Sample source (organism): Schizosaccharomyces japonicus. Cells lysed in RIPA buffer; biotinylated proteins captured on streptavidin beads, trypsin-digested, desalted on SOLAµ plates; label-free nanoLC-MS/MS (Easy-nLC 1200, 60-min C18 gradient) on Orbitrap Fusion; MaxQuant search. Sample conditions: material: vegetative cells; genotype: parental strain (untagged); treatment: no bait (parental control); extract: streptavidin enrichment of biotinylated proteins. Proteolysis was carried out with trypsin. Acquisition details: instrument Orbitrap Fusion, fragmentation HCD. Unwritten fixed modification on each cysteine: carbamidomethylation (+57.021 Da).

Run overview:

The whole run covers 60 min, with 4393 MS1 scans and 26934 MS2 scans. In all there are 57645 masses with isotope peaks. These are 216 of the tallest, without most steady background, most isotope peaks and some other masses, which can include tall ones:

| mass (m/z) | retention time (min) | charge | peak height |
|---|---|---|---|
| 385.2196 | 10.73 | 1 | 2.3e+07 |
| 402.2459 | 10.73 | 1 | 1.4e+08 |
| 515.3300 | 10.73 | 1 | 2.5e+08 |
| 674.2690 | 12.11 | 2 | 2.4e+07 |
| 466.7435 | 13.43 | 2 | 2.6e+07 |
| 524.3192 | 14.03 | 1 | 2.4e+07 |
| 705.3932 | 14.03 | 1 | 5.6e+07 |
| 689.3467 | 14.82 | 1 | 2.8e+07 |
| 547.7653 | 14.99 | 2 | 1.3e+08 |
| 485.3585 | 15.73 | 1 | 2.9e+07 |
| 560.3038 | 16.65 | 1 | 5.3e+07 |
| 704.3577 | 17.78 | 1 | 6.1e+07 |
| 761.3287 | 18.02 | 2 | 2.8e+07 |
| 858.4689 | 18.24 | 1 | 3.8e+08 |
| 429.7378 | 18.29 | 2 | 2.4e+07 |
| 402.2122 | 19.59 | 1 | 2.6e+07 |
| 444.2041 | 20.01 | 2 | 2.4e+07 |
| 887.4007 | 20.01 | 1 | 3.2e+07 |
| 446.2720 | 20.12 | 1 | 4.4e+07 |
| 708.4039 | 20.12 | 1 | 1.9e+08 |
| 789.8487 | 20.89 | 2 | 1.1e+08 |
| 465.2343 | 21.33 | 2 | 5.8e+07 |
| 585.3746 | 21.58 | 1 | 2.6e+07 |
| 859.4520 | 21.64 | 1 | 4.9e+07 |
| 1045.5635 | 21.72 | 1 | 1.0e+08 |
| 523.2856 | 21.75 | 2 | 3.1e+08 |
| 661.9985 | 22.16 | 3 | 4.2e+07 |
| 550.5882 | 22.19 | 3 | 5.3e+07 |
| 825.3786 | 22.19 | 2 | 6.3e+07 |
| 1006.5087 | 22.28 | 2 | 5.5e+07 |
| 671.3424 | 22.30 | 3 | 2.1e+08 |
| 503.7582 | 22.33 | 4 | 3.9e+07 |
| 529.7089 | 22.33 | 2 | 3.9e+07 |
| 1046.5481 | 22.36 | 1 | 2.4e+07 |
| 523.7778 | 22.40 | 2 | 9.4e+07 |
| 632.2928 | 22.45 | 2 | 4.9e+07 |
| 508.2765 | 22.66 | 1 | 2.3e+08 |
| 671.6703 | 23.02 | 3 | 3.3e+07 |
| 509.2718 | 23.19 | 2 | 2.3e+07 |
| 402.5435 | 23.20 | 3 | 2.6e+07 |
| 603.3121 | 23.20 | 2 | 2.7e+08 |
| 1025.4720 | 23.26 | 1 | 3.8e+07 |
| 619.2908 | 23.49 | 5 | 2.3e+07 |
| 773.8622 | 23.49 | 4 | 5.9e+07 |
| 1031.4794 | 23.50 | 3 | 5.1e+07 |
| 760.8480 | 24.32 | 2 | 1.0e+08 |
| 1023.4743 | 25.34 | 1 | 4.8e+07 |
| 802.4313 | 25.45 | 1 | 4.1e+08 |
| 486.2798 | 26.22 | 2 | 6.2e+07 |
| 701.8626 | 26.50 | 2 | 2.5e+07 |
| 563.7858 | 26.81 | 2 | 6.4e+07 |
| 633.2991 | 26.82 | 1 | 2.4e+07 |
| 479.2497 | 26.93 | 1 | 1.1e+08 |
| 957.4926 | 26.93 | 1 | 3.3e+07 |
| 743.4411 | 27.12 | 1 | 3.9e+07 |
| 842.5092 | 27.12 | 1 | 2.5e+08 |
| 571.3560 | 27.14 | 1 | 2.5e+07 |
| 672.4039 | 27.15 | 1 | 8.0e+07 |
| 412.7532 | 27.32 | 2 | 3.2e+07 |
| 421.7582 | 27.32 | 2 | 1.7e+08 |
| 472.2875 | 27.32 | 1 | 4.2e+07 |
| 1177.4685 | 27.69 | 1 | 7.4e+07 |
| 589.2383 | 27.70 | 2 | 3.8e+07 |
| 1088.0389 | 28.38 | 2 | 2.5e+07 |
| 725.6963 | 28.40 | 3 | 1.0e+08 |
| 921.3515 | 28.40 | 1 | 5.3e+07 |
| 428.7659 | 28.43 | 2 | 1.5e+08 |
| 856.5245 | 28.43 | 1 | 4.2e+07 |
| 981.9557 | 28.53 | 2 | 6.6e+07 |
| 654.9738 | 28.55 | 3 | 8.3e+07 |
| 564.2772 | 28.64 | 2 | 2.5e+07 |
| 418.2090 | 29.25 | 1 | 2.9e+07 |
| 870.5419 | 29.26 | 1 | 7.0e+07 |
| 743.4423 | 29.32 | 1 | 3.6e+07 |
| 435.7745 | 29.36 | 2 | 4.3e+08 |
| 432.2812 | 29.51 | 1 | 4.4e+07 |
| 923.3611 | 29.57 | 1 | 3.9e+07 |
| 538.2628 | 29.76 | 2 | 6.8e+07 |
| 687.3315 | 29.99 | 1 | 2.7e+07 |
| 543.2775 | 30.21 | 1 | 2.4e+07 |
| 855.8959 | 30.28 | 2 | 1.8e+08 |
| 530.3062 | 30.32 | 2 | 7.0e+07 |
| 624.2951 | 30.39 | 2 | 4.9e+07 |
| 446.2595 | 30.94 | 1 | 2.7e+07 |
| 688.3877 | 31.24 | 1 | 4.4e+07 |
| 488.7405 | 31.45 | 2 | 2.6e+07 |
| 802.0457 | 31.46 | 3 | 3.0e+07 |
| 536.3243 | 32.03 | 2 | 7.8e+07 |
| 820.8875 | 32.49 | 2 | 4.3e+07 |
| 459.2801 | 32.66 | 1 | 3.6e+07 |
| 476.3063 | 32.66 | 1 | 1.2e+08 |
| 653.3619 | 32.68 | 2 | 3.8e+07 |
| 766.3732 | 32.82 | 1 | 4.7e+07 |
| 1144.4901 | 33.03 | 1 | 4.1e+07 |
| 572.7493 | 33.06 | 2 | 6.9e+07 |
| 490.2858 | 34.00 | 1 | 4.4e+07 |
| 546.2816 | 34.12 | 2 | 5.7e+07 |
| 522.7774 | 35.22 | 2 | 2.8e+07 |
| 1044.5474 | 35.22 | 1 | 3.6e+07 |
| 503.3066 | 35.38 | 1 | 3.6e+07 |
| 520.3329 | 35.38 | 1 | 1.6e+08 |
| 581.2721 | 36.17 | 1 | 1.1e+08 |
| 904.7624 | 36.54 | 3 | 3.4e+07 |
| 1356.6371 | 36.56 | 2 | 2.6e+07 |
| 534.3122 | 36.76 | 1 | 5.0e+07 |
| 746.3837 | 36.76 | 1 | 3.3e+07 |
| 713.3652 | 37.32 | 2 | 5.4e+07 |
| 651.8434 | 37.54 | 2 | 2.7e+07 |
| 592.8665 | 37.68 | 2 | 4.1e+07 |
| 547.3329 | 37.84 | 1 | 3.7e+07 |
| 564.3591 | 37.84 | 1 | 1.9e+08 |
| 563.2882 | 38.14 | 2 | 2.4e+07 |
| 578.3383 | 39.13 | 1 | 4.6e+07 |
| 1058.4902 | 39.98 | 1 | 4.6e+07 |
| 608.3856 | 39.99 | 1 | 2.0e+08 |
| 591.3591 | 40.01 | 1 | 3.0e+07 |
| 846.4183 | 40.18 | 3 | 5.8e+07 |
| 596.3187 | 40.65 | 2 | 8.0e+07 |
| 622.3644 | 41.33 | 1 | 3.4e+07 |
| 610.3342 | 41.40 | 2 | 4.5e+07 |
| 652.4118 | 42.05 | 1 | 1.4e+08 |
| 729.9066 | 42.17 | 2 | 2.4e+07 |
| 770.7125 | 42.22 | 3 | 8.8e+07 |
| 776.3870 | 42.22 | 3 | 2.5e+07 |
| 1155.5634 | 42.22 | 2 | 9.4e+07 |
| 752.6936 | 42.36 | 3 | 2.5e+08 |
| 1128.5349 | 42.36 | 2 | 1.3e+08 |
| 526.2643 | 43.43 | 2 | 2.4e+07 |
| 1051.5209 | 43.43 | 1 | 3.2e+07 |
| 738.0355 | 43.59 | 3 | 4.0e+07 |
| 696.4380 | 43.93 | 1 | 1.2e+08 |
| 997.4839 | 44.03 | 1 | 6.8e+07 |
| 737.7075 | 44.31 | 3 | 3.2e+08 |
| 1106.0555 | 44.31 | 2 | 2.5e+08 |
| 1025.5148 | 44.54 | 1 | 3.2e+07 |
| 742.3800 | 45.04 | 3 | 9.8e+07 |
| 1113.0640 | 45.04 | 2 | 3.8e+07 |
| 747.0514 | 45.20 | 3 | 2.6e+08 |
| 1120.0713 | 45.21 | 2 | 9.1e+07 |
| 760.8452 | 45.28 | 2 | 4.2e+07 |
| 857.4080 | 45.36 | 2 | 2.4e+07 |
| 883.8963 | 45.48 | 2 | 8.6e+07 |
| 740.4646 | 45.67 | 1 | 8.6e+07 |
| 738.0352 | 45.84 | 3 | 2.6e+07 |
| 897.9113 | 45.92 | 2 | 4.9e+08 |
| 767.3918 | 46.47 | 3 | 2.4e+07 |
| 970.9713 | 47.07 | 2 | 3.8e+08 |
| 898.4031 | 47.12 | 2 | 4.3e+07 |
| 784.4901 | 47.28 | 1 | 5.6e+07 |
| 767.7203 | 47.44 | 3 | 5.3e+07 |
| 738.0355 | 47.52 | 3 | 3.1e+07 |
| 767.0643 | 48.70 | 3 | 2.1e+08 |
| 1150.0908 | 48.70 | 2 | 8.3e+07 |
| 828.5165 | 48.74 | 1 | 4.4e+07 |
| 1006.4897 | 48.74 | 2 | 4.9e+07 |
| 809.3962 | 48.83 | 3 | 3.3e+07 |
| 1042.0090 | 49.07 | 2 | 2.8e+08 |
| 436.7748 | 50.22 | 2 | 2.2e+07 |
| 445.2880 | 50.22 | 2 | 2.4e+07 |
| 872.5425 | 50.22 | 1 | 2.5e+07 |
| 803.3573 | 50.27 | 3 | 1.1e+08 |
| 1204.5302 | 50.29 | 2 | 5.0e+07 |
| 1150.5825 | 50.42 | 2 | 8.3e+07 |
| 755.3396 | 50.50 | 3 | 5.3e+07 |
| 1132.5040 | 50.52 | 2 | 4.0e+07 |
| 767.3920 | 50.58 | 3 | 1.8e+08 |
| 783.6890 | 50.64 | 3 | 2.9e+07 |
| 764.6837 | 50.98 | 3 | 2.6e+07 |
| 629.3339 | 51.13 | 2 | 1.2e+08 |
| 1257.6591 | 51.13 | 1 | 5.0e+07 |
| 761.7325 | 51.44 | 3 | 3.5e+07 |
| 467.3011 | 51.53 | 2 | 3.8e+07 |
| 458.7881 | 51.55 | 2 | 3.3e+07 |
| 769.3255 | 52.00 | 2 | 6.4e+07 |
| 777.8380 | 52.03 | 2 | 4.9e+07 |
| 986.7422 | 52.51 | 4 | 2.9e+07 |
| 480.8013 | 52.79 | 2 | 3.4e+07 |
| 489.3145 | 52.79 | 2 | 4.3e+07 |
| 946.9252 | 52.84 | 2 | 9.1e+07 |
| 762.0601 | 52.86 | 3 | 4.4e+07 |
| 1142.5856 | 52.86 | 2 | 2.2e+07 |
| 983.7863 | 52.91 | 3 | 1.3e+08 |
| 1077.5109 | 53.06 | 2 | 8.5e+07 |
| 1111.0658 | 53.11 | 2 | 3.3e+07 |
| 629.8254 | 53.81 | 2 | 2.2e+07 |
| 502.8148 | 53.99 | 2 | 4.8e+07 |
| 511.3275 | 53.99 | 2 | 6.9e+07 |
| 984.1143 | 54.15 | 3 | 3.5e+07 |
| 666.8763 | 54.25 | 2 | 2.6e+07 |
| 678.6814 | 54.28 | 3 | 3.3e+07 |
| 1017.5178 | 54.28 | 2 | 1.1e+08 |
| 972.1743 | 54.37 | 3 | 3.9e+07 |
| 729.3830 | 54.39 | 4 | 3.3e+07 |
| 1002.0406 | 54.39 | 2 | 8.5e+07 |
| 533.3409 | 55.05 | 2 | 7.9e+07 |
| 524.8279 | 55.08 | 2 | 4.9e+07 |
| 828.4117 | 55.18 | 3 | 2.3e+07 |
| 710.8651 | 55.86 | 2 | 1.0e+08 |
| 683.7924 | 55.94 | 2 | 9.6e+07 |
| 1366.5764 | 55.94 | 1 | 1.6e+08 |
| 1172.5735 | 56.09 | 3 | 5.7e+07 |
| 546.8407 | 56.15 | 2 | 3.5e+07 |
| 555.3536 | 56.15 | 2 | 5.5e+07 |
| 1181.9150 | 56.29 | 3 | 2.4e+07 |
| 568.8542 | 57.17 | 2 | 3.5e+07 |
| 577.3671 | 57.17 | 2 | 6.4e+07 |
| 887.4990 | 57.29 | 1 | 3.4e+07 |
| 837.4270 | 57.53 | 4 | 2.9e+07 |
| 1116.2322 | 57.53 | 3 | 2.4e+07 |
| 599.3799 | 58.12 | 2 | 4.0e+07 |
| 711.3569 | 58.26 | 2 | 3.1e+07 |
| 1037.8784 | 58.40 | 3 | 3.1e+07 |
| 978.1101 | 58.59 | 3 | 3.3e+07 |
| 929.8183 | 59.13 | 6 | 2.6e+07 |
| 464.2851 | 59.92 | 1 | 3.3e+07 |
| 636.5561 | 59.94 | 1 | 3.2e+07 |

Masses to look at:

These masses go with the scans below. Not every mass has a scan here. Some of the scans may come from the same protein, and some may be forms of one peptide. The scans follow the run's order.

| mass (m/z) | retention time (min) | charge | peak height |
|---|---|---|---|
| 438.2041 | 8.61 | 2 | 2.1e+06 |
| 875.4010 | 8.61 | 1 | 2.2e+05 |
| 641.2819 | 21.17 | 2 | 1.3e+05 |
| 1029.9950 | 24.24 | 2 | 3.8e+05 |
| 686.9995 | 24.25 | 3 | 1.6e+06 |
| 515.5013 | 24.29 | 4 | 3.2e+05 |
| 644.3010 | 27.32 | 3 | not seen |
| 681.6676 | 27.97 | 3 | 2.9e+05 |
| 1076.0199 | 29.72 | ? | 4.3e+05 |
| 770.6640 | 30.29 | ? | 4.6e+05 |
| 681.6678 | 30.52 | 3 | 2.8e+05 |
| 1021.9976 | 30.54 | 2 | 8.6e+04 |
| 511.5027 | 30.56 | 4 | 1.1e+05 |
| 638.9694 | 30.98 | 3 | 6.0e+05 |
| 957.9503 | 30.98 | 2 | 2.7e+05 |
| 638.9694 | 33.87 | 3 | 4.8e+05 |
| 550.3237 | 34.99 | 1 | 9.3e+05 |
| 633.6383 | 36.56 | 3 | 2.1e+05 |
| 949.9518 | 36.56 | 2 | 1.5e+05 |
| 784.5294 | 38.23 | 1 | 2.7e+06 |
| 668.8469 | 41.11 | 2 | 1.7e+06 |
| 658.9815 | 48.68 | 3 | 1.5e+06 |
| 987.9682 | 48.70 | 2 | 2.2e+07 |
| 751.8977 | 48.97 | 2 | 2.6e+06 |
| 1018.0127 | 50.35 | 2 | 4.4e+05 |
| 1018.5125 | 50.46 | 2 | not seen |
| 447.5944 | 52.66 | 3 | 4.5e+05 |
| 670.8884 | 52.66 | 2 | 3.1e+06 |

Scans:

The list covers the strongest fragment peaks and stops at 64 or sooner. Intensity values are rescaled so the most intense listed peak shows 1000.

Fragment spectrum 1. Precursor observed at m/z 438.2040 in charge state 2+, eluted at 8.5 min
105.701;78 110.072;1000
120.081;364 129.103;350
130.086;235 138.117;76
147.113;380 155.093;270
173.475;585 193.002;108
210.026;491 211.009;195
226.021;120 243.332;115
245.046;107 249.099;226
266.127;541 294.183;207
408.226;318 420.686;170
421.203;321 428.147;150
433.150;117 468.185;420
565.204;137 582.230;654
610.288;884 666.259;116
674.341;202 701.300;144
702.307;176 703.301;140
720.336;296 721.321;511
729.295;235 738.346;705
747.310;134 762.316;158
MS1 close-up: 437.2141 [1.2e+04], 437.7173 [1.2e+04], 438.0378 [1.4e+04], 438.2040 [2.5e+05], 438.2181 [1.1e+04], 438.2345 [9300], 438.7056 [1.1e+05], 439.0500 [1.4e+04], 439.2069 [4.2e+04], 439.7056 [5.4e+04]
Proposed peptide: HQSDNFK (confidence 0.99)
From: 60S ribosomal protein L32 (rpl32b, B6JYA4)
Annotated peaks:
mz,ion
147.113,y(1)
294.183,y(2)
408.226,y(3)
610.288,y(5)
738.346,y(6)
266.127,b(2)
468.185,b(4)
582.230,b(5)
729.295,b(6)
129.103,y(1)-H2O
130.086,y(1)-NH3
720.336,y(6)-H2O
721.321,y(6)-NH3
249.099,b(2)-NH3
565.204,b(5)-NH3
701.300,a(6)
110.072,imm(H)
120.081,imm(F)

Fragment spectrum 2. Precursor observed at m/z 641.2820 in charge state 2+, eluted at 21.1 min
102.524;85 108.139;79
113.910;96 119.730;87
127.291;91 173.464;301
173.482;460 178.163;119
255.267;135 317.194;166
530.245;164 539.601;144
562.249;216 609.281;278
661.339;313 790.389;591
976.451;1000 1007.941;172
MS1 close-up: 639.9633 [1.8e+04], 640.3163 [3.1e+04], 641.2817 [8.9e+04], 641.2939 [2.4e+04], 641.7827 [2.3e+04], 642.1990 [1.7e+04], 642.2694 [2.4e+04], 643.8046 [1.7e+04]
Proposed peptide: SAM[Oxidation]GEECALAAR (confidence 0.90)
From: Eukaryotic translation initiation factor 5A (tif51, B6K1S7)
Annotated peaks:
mz,ion
317.194,y(3)
790.389,y(7)
976.451,y(9)
562.249,y(10)++
530.245,y(10)-CH4SO++
609.281,parent-CH4SO++

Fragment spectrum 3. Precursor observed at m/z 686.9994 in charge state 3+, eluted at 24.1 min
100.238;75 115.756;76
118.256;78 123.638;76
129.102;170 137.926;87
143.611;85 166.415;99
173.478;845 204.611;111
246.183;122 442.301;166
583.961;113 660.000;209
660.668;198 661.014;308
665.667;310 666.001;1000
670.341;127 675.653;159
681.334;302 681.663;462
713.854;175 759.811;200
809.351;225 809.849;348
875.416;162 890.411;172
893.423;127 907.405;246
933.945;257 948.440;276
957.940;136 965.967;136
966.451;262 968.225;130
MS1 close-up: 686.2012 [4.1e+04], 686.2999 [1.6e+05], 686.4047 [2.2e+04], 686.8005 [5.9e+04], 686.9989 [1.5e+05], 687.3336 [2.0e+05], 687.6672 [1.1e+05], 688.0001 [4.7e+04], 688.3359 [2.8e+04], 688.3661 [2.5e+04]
Proposed peptide: KM[Oxidation]EDLSPSTHNM[Oxidation]DVPVVK (confidence 0.90)
From: Eukaryotic translation initiation factor 5A (tif51, B6K1S7)
Annotated peaks:
mz,ion
246.183,y(2)
442.301,y(4)
670.341,y(12)++
713.854,y(13)++
759.811,b(13)++
809.351,b(14)++
907.405,b(16)++
129.102,y(1)-H2O
948.440,b(17)-NH3++
665.667,parent-CH4SO+++
681.334,parent-NH3+++
681.663,parent-NH3+++ isotope
809.849,b(14)++ isotope

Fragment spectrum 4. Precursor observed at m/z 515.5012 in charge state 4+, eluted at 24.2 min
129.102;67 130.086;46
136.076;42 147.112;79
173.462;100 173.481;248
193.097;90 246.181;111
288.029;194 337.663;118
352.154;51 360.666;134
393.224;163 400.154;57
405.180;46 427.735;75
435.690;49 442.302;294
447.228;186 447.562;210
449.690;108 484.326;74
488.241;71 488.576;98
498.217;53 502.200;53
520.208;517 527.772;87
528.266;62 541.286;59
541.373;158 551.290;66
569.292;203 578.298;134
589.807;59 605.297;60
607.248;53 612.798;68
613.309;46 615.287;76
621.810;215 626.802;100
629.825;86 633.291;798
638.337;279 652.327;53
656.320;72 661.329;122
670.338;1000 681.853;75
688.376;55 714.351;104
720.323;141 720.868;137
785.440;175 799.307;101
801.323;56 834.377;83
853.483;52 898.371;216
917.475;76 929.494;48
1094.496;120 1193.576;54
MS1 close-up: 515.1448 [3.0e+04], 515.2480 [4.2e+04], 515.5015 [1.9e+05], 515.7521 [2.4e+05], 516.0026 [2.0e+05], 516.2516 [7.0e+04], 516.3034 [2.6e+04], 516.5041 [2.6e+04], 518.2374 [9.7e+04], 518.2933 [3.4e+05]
The same neutral mass as scan 3, in a different charge state and at about the same time. Recurring here: that scan's y(2), y(4) and y(12)++.
Proposed peptide: KM[Oxidation]EDLSPSTHNM[Oxidation]DVPVVK (confidence 0.99)
From: Eukaryotic translation initiation factor 5A (tif51, B6K1S7)
Annotated peaks:
mz,ion
147.112,y(1)
246.181,y(2)
442.302,y(4)
541.373,y(5)
917.475,y(8)
527.772,y(9)++
578.298,y(10)++
621.810,y(11)++
670.338,y(12)++
447.228,y(12)+++
405.180,b(3)
520.208,b(4)
633.291,b(5)
720.323,b(6)
360.666,b(6)++
129.102,y(1)-H2O
130.086,y(1)-NH3
853.483,y(8)-CH4SO
569.292,y(10)-H2O++
638.337,y(12)-CH4SO++
661.329,y(12)-H2O++
502.200,b(4)-H2O
615.287,b(5)-H2O
352.154,b(6)-NH3++
605.297,a(5)
447.562,y(12)+++ isotope

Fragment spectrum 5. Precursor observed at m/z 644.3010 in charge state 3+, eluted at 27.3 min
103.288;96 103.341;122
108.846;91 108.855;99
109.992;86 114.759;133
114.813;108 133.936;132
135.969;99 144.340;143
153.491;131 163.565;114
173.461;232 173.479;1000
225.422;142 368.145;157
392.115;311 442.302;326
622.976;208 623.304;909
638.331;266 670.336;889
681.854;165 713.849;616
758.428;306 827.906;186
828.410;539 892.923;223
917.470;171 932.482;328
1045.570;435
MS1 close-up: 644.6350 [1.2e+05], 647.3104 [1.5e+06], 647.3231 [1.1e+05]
Relative to scan 4, this peptide measures about 128.09 Da lighter. Recurring here: scan 4's y(4), y(8) and y(12)++. Shifted by that mass: scan 4's b(4) to 392.115 (b(3) here).
Proposed peptide: M[Oxidation]EDLSPSTHNM[Oxidation]DVPVVK (confidence 0.90)
From: Eukaryotic translation initiation factor 5A (tif51, B6K1S7)
Annotated peaks:
mz,ion
442.302,y(4)
917.470,y(8)
670.336,y(12)++
713.849,y(13)++
827.906,y(15)++
392.115,b(3)
681.854,y(13)-CH4SO++

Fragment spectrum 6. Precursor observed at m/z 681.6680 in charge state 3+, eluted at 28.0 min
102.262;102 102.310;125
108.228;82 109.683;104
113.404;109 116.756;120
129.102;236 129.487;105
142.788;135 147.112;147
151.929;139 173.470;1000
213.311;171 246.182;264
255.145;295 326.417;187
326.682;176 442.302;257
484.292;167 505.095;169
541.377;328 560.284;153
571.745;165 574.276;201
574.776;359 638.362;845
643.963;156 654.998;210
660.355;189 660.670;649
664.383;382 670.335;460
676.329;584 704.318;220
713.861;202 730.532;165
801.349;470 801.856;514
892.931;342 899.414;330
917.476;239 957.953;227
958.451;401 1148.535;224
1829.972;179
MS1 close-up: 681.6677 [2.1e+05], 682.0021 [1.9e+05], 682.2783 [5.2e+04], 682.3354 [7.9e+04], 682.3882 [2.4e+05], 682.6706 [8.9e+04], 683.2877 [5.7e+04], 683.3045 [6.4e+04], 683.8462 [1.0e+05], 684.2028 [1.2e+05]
Compared with scan 4, the neutral mass is about 15.99 Da lighter. Shared peaks include scan 4's y(1), y(2), y(4), y(5), y(8) and y(12)++. Shifted by that mass: that scan's b(6) to 704.318.
Proposed peptide: KMEDLSPSTHNM[Oxidation]DVPVVK (confidence 0.90)
From: Eukaryotic translation initiation factor 5A (tif51, B6K1S7)
Annotated peaks:
mz,ion
147.112,y(1)
246.182,y(2)
442.302,y(4)
541.377,y(5)
917.476,y(8)
670.335,y(12)++
713.861,y(13)++
957.953,y(17)++
704.318,b(6)
801.349,b(14)++
899.414,b(16)++
129.102,y(1)-H2O
676.329,a(6)
801.856,b(14)++ isotope
958.451,y(17)++ isotope

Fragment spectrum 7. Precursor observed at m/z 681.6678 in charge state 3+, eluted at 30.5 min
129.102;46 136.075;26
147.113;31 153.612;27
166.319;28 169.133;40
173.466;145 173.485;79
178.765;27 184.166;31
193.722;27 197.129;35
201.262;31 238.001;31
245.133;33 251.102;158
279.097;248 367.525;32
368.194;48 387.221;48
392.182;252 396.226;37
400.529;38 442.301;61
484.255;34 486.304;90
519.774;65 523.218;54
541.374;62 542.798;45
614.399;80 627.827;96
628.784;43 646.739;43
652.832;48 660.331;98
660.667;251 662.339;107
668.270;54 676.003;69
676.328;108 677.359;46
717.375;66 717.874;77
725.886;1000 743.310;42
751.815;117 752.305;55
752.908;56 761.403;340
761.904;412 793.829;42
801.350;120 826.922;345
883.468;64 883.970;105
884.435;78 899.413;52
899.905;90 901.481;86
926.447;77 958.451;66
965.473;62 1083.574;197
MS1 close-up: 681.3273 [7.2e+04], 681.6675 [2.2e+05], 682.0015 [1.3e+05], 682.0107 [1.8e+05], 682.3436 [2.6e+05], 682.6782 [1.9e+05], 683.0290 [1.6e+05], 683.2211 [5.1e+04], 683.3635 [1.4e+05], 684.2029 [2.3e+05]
The same precursor as scan 6, but 3 min later. A modification may sit on another residue here, which would move the fragments between the two sites. The peaks in common include that scan's b(14)++, b(16)++, y(1), y(4) and y(5).
Proposed peptide: KM[Oxidation]EDLSPSTHNMDVPVVK (confidence 0.99)
From: Eukaryotic translation initiation factor 5A (tif51, B6K1S7)
Annotated peaks:
mz,ion
147.113,y(1)
442.301,y(4)
541.374,y(5)
901.481,y(8)
519.774,y(9)++
662.339,y(12)++
884.435,y(16)++
628.784,b(11)++
751.815,b(13)++
801.350,b(14)++
899.413,b(16)++
129.102,y(1)-H2O
883.468,y(8)-H2O
743.310,b(13)-NH3++
660.331,parent-CH4SO+++
Further peaks fit a co-eluting peptide: DYLMAPVGNPEGADKPNKK [z=3] - b(2) 279.097, b(3) 392.182, y(4) 486.304, b(4) 523.218, y(5) 614.399, y(10) 1083.574

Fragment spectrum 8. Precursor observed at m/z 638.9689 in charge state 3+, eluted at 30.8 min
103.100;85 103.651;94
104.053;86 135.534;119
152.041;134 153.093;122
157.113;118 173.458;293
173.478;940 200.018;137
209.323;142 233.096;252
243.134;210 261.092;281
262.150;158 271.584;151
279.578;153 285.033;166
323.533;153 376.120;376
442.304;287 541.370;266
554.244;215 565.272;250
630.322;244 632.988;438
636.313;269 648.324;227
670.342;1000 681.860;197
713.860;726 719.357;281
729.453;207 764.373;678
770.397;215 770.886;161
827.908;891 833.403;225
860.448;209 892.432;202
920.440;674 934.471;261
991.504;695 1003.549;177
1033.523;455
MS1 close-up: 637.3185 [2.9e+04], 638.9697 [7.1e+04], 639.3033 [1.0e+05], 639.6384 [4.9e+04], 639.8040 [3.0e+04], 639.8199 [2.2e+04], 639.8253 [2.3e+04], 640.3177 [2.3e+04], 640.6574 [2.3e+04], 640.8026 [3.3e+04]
Against scan 5, the neutral mass is about 16.00 Da lighter. Shared peaks include scan 5's y(4), y(12)++, y(13)++ and y(15)++. Shifted by that mass: scan 5's b(3) to 376.120.
Proposed peptide: MEDLSPSTHNM[Oxidation]DVPVVK (confidence 0.90)
From: Eukaryotic translation initiation factor 5A (tif51, B6K1S7)
Annotated peaks:
mz,ion
442.304,y(4)
541.370,y(5)
670.342,y(12)++
713.860,y(13)++
770.397,y(14)++
827.908,y(15)++
892.432,y(16)++
261.092,b(2)
376.120,b(3)
681.860,y(13)-CH4SO++
233.096,a(2)
104.053,imm(M)

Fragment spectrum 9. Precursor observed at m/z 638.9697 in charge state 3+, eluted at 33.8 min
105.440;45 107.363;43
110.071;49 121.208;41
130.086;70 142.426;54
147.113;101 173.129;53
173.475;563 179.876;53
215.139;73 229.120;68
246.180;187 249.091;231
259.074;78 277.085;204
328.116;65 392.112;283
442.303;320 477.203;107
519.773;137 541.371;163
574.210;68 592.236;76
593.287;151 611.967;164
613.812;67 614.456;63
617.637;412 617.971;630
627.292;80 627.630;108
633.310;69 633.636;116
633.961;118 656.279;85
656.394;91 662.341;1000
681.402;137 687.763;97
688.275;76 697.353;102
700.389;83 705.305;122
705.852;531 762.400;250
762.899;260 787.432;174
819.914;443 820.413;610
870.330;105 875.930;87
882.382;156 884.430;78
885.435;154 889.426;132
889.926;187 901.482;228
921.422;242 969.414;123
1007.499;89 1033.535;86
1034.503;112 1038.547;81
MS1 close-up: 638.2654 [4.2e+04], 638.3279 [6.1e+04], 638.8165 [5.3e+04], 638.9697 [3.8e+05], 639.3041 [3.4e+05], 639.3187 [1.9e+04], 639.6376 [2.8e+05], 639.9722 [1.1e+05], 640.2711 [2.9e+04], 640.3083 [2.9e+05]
Compared with scan 5, this peptide measures about 15.99 Da lighter. Recurring here: that scan's b(3) and y(4). Shifted by that mass, divided by the ion's charge: scan 5's y(8) to 901.482, y(12)++ to 662.341, y(13)++ to 705.852, y(15)++ to 819.914.
Proposed peptide: M[Oxidation]EDLSPSTHNMDVPVVK (confidence 0.99)
From: Eukaryotic translation initiation factor 5A (tif51, B6K1S7)
Annotated peaks:
mz,ion
147.113,y(1)
246.180,y(2)
173.129,y(3)++
442.303,y(4)
541.371,y(5)
656.394,y(6)
787.432,y(7)
901.482,y(8)
1038.547,y(9)
519.773,y(9)++
613.812,y(11)++
662.341,y(12)++
705.852,y(13)++
762.400,y(14)++
819.914,y(15)++
884.430,y(16)++
277.085,b(2)
392.112,b(3)
592.236,b(5)
687.763,b(12)++
130.086,y(1)-NH3
697.353,y(13)-NH3++
875.930,y(16)-NH3++
259.074,b(2)-H2O
328.116,b(3)-CH4SO
574.210,b(5)-H2O
249.091,a(2)
617.637,parent-CH4SO+++
229.120,int(DL)
110.071,imm(H)
617.971,parent-CH4SO+++ isotope
762.899,y(14)++ isotope
820.413,y(15)++ isotope

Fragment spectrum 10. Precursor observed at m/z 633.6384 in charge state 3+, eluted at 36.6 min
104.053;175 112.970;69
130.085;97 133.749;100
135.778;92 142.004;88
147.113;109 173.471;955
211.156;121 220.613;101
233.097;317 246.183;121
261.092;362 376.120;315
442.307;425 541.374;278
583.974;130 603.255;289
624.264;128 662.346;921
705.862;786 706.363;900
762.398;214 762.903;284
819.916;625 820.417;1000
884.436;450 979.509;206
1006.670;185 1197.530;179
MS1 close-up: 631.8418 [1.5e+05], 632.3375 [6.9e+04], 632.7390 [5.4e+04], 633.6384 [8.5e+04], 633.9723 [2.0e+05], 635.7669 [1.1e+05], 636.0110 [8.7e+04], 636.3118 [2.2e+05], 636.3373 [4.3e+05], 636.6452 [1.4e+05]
Compared with scan 8, this peptide measures about 15.99 Da lighter. Shared peaks include that scan's b(2), b(3), y(4) and y(5). Shifted by that mass, divided by the ion's charge: scan 8's y(12)++ to 662.346, y(13)++ to 705.862, y(14)++ to 762.398, y(15)++ to 819.916, y(16)++ to 884.436.
Proposed peptide: MEDLSPSTHNMDVPVVK (confidence 0.99)
From: Eukaryotic translation initiation factor 5A (tif51, B6K1S7)
Annotated peaks:
mz,ion
147.113,y(1)
246.183,y(2)
442.307,y(4)
541.374,y(5)
662.346,y(12)++
705.862,y(13)++
762.398,y(14)++
819.916,y(15)++
884.436,y(16)++
261.092,b(2)
376.120,b(3)
130.085,y(1)-NH3
233.097,a(2)
104.053,imm(M)
706.363,y(13)++ isotope
762.903,y(14)++ isotope
820.417,y(15)++ isotope

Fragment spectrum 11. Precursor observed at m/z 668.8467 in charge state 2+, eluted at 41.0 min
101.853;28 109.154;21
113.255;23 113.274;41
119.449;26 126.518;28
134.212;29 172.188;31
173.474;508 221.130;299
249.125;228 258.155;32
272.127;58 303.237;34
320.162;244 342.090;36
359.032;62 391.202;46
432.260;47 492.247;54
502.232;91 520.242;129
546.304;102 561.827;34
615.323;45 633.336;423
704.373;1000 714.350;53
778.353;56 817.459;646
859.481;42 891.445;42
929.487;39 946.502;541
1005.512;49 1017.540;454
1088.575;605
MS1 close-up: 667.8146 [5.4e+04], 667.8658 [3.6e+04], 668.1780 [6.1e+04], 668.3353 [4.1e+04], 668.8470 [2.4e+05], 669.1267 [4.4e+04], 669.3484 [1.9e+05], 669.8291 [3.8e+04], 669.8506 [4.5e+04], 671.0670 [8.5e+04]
Proposed peptide: TFAAEIASNVSAR (confidence 0.99)
From: 60S ribosomal protein L32 (rpl32b, B6JYA4)
Annotated peaks:
mz,ion
432.260,y(4)
546.304,y(5)
817.459,y(8)
946.502,y(9)
1017.540,y(10)
1088.575,y(11)
249.125,b(2)
320.162,b(3)
391.202,b(4)
520.242,b(5)
633.336,b(6)
704.373,b(7)
929.487,y(9)-NH3
502.232,b(5)-H2O
615.323,b(6)-H2O
221.130,a(2)
492.247,a(5)
272.127,int(AAE)

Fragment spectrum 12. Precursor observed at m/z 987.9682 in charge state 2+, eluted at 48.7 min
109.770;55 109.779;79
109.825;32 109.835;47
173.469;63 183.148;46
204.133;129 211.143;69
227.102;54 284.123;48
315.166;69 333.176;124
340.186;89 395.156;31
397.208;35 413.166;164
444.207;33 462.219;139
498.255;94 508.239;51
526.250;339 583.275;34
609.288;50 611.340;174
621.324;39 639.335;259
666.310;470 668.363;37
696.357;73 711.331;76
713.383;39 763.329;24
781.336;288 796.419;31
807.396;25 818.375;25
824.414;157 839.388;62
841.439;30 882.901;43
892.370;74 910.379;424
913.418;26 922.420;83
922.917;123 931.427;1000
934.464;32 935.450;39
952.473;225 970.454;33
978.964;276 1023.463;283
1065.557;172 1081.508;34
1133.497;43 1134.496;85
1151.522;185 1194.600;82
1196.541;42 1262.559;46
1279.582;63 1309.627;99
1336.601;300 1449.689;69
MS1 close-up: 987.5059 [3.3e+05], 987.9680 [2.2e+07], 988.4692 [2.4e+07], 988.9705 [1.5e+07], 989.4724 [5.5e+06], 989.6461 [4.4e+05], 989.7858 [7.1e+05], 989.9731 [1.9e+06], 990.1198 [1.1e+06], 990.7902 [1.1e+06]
Proposed peptide: LPEGELGQQIEDGFEEGK (confidence 0.99)
From: Eukaryotic translation initiation factor 5A (tif51, B6K1S7)
Annotated peaks:
mz,ion
204.133,y(2)
333.176,y(3)
462.219,y(4)
609.288,y(5)
666.310,y(6)
781.336,y(7)
910.379,y(8)
1023.463,y(9)
1151.522,y(10)
1279.582,y(11)
1336.601,y(12)
1449.689,y(13)
818.375,y(15)++
882.901,y(16)++
931.427,y(17)++
211.143,b(2)
340.186,b(3)
397.208,b(4)
526.250,b(5)
639.335,b(6)
696.357,b(7)
824.414,b(8)
952.473,b(9)
1065.557,b(10)
1194.600,b(11)
1309.627,b(12)
315.166,y(3)-H2O
444.207,y(4)-H2O
763.329,y(7)-H2O
892.370,y(8)-H2O
1134.496,y(10)-NH3
1262.559,y(11)-NH3
922.420,y(17)-H2O++
922.917,y(17)-NH3++
508.239,b(5)-H2O
621.324,b(6)-H2O
807.396,b(8)-NH3
934.464,b(9)-H2O
935.450,b(9)-NH3
183.148,a(2)
498.255,a(5)
611.340,a(6)
668.363,a(7)
796.419,a(8)
978.964,parent-H2O++
227.102,int(PE)
284.123,int(PEG)
413.166,int(PEGE)
583.275,int(PEGELG)

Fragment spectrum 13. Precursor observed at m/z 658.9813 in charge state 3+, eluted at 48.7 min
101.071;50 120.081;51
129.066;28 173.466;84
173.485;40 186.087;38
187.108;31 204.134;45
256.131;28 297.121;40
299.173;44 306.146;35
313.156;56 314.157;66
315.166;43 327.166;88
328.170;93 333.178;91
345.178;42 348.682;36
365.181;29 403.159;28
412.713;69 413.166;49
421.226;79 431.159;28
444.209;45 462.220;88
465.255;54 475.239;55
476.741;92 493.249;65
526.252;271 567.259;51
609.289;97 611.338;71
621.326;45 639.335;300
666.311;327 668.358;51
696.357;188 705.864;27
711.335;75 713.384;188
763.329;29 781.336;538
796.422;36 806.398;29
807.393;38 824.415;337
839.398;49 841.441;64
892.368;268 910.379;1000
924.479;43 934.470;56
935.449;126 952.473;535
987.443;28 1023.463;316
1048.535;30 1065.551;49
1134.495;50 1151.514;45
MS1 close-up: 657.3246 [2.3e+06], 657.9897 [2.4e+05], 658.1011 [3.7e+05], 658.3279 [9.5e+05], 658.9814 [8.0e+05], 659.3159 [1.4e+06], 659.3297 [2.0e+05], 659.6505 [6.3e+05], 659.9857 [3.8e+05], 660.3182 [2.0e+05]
Same neutral mass as scan 12, in a different charge state and at about the same time. Shared peaks include scan 12's y(3), y(4), y(5), y(6), y(7), y(8), y(9) and y(10).
Proposed peptide: LPEGELGQQIEDGFEEGK (confidence 0.98)
From: Eukaryotic translation initiation factor 5A (tif51, B6K1S7)
Annotated peaks:
mz,ion
204.134,y(2)
333.178,y(3)
462.220,y(4)
609.289,y(5)
666.311,y(6)
781.336,y(7)
910.379,y(8)
1023.463,y(9)
1151.514,y(10)
526.252,b(5)
639.335,b(6)
696.357,b(7)
824.415,b(8)
952.473,b(9)
1065.551,b(10)
187.108,y(2)-NH3
315.166,y(3)-H2O
444.209,y(4)-H2O
763.329,y(7)-H2O
892.368,y(8)-H2O
1134.495,y(10)-NH3
567.259,y(10)-H2O++
621.326,b(6)-H2O
806.398,b(8)-H2O
807.393,b(8)-NH3
934.470,b(9)-H2O
935.449,b(9)-NH3
1048.535,b(10)-NH3
611.338,a(6)
668.358,a(7)
796.422,a(8)
924.479,a(9)
186.087,int(GQ)
299.173,int(LGQ)
413.166,int(PEGE)
101.071,imm(Q)
120.081,imm(F)

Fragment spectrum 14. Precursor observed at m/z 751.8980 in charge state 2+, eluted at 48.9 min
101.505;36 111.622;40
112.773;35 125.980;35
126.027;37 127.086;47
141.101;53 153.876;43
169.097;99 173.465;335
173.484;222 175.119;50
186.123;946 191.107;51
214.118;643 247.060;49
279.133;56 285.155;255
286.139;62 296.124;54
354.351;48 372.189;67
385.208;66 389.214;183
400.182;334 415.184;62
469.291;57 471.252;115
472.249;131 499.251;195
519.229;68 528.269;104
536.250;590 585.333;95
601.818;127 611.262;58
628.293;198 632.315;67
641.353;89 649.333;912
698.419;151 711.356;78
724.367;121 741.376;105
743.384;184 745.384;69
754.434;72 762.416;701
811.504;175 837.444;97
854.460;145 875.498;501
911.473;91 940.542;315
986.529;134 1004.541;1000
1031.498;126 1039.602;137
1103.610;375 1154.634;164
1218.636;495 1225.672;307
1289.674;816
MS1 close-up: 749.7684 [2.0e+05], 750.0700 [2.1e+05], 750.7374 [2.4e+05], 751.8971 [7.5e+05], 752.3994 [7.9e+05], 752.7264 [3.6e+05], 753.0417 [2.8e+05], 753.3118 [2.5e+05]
Proposed peptide: NVADVELLLM[Oxidation]QNK (confidence 0.99)
From: 60S ribosomal protein L32 (rpl32b, B6JYA4)
Annotated peaks:
mz,ion
389.214,y(3)
536.250,y(4)
649.333,y(5)
762.416,y(6)
875.498,y(7)
1004.541,y(8)
1103.610,y(9)
1218.636,y(10)
1289.674,y(11)
214.118,b(2)
285.155,b(3)
400.182,b(4)
499.251,b(5)
628.293,b(6)
741.376,b(7)
854.460,b(8)
372.189,y(3)-NH3
472.249,y(4)-CH4SO
585.333,y(5)-CH4SO
698.419,y(6)-CH4SO
745.384,y(6)-NH3
811.504,y(7)-CH4SO
940.542,y(8)-CH4SO
986.529,y(8)-H2O
1154.634,y(10)-CH4SO
1225.672,y(11)-CH4SO
611.262,b(6)-NH3
186.123,a(2)
471.252,a(5)
743.384,parent-NH3++
286.139,int(VAD)
385.208,int(VADV)
415.184,int(ADVE)

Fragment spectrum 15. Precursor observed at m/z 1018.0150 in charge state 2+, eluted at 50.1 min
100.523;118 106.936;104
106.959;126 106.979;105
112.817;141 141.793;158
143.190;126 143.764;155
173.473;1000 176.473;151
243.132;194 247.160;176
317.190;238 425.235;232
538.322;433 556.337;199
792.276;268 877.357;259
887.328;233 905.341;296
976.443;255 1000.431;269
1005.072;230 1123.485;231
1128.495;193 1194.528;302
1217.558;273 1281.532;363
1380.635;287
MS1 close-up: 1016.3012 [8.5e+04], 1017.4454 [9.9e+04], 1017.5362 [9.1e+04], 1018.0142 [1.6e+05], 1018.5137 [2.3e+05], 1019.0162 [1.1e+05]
Proposed peptide: ELIVTVVSAM[Oxidation]GEECALAAR (confidence 0.90)
From: Eukaryotic translation initiation factor 5A (tif51, B6K1S7)
Annotated peaks:
mz,ion
317.190,y(3)
976.443,y(9)
1123.485,y(10)
1194.528,y(11)
1281.532,y(12)
1380.635,y(13)
243.132,b(2)
556.337,b(5)
1217.558,y(12)-CH4SO
538.322,b(5)-H2O

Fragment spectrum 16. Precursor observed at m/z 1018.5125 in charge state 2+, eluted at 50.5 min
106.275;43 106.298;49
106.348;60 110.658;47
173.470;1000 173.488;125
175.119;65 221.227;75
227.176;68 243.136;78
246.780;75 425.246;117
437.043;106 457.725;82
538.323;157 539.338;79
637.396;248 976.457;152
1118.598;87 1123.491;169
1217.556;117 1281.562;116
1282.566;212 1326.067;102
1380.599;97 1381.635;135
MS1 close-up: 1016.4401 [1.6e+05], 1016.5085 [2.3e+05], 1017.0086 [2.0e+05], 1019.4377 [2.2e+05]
Proposed peptide: ELIVTVVSAM[Oxidation]GEECALAAR picked at isotope +1 (confidence 0.90)
From: Eukaryotic translation initiation factor 5A (tif51, B6K1S7)
Annotated peaks:
mz,ion
175.119,y(1)
976.457,y(9)
1123.491,y(10)
1281.562,y(12)
243.136,b(2)
1217.556,y(12)-CH4SO
538.323,b(5)-H2O
637.396,b(6)-H2O
1282.566,y(12) isotope

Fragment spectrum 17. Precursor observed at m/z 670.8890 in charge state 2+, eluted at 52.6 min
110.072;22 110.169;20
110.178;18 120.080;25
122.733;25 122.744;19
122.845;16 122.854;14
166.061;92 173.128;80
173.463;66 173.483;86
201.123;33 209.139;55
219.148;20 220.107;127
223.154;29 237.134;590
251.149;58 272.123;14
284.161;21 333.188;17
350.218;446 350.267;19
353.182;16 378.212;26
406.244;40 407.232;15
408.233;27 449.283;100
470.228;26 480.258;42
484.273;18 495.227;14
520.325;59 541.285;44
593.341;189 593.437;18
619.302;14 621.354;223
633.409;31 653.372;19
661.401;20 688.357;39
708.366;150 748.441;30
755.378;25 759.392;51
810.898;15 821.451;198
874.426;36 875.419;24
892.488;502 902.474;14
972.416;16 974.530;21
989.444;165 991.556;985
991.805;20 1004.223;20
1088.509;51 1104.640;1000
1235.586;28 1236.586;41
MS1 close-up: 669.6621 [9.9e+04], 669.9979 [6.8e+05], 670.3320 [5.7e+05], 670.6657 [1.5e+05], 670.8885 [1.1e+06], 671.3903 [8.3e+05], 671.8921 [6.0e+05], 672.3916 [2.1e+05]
Proposed peptide: VHIVALDIFTGR (confidence 0.99)
From: Eukaryotic translation initiation factor 5A (tif51, B6K1S7)
Annotated peaks:
mz,ion
333.188,y(3)
480.258,y(4)
593.341,y(5)
708.366,y(6)
821.451,y(7)
892.488,y(8)
991.556,y(9)
1104.640,y(10)
621.354,y(11)++
237.134,b(2)
350.218,b(3)
449.283,b(4)
520.325,b(5)
633.409,b(6)
748.441,b(7)
974.530,y(9)-NH3
209.139,a(2)
223.154,int(HI-CO)
251.149,int(HI)
110.072,imm(H)
120.080,imm(F)

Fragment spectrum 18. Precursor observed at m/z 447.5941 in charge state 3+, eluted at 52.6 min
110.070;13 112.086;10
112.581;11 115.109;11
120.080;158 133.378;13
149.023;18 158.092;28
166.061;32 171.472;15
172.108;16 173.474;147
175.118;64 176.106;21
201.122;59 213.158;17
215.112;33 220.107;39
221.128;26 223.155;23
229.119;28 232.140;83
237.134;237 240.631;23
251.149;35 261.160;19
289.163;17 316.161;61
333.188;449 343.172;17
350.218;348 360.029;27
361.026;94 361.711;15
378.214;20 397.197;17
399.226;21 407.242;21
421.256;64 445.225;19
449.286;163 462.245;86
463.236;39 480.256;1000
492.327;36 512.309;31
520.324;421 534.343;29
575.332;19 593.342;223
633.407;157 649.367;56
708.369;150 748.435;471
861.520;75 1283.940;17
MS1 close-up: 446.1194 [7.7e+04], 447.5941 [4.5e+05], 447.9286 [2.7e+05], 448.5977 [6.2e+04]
Same neutral mass as scan 17, at another charge and at about the same time. Shared peaks include that scan's b(4), b(5), b(6), b(7), y(3), y(4), y(5) and y(6).
Proposed peptide: VHIVALDIFTGR (confidence 0.99)
From: Eukaryotic translation initiation factor 5A (tif51, B6K1S7)
Annotated peaks:
mz,ion
175.118,y(1)
232.140,y(2)
333.188,y(3)
480.256,y(4)
240.631,y(4)++
593.342,y(5)
708.369,y(6)
237.134,b(2)
350.218,b(3)
449.286,b(4)
520.324,b(5)
633.407,b(6)
748.435,b(7)
861.520,b(8)
158.092,y(1)-NH3
215.112,y(2)-NH3
316.161,y(3)-NH3
462.245,y(4)-H2O
575.332,y(5)-H2O
492.327,a(5)
201.122,int(LD-CO)
213.158,int(IV)
223.155,int(HI-CO)
229.119,int(LD)
251.149,int(HI)
261.160,int(IF)
399.226,int(VALD)
421.256,int(HIVA)
110.070,imm(H)
112.086,imm(R-NH3)
120.080,imm(F)

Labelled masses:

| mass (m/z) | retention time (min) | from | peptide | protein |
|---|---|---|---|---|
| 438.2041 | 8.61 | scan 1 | HQSDNFK | rpl32b |
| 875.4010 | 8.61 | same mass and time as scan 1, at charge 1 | HQSDNFK | rpl32b |
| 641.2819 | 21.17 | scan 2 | SAM[Oxidation]GEECALAAR | tif51 |
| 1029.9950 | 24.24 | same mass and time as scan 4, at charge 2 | KM[Oxidation]EDLSPSTHNM[Oxidation]DVPVVK | tif51 |
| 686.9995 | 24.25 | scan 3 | KM[Oxidation]EDLSPSTHNM[Oxidation]DVPVVK | tif51 |
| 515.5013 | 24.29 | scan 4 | KM[Oxidation]EDLSPSTHNM[Oxidation]DVPVVK | tif51 |
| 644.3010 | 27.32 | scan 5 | M[Oxidation]EDLSPSTHNM[Oxidation]DVPVVK | tif51 |
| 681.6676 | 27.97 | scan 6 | KMEDLSPSTHNM[Oxidation]DVPVVK | tif51 |
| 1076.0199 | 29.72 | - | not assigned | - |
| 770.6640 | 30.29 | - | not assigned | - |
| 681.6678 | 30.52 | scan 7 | KM[Oxidation]EDLSPSTHNMDVPVVK | tif51 |
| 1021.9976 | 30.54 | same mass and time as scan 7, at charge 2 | KM[Oxidation]EDLSPSTHNMDVPVVK | tif51 |
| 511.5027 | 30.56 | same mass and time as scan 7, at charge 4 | KM[Oxidation]EDLSPSTHNMDVPVVK | tif51 |
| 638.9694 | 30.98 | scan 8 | MEDLSPSTHNM[Oxidation]DVPVVK | tif51 |
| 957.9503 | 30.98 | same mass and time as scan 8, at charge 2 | MEDLSPSTHNM[Oxidation]DVPVVK | tif51 |
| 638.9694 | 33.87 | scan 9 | M[Oxidation]EDLSPSTHNMDVPVVK | tif51 |
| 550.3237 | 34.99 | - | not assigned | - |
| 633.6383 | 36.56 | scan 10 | MEDLSPSTHNMDVPVVK | tif51 |
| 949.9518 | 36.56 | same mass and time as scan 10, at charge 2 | MEDLSPSTHNMDVPVVK | tif51 |
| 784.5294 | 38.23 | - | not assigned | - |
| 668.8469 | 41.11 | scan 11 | TFAAEIASNVSAR | rpl32b |
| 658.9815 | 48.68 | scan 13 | LPEGELGQQIEDGFEEGK | tif51 |
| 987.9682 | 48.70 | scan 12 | LPEGELGQQIEDGFEEGK | tif51 |
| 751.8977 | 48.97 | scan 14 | NVADVELLLM[Oxidation]QNK | rpl32b |
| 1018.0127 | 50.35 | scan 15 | ELIVTVVSAM[Oxidation]GEECALAAR | tif51 |
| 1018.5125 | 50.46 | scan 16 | ELIVTVVSAM[Oxidation]GEECALAAR picked at isotope +1 | tif51 |
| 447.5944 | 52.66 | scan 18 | VHIVALDIFTGR | tif51 |
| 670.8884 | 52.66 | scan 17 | VHIVALDIFTGR | tif51 |

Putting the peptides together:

- Scans 1, 11 and 14: 3 peptides of 60S ribosomal protein L32 (rpl32b, B6JYA4). These scans cover residues 17-23 and 75-100 of its 127 residues.
- Scans 2, 3, 4, 5, 6, 7, 8, 9, 10, 12, 13, 15, 16, 17 and 18: 6 peptides of Eukaryotic translation initiation factor 5A (tif51, B6K1S7). These scans cover residues 57-86 and 115-151 of its 156 residues.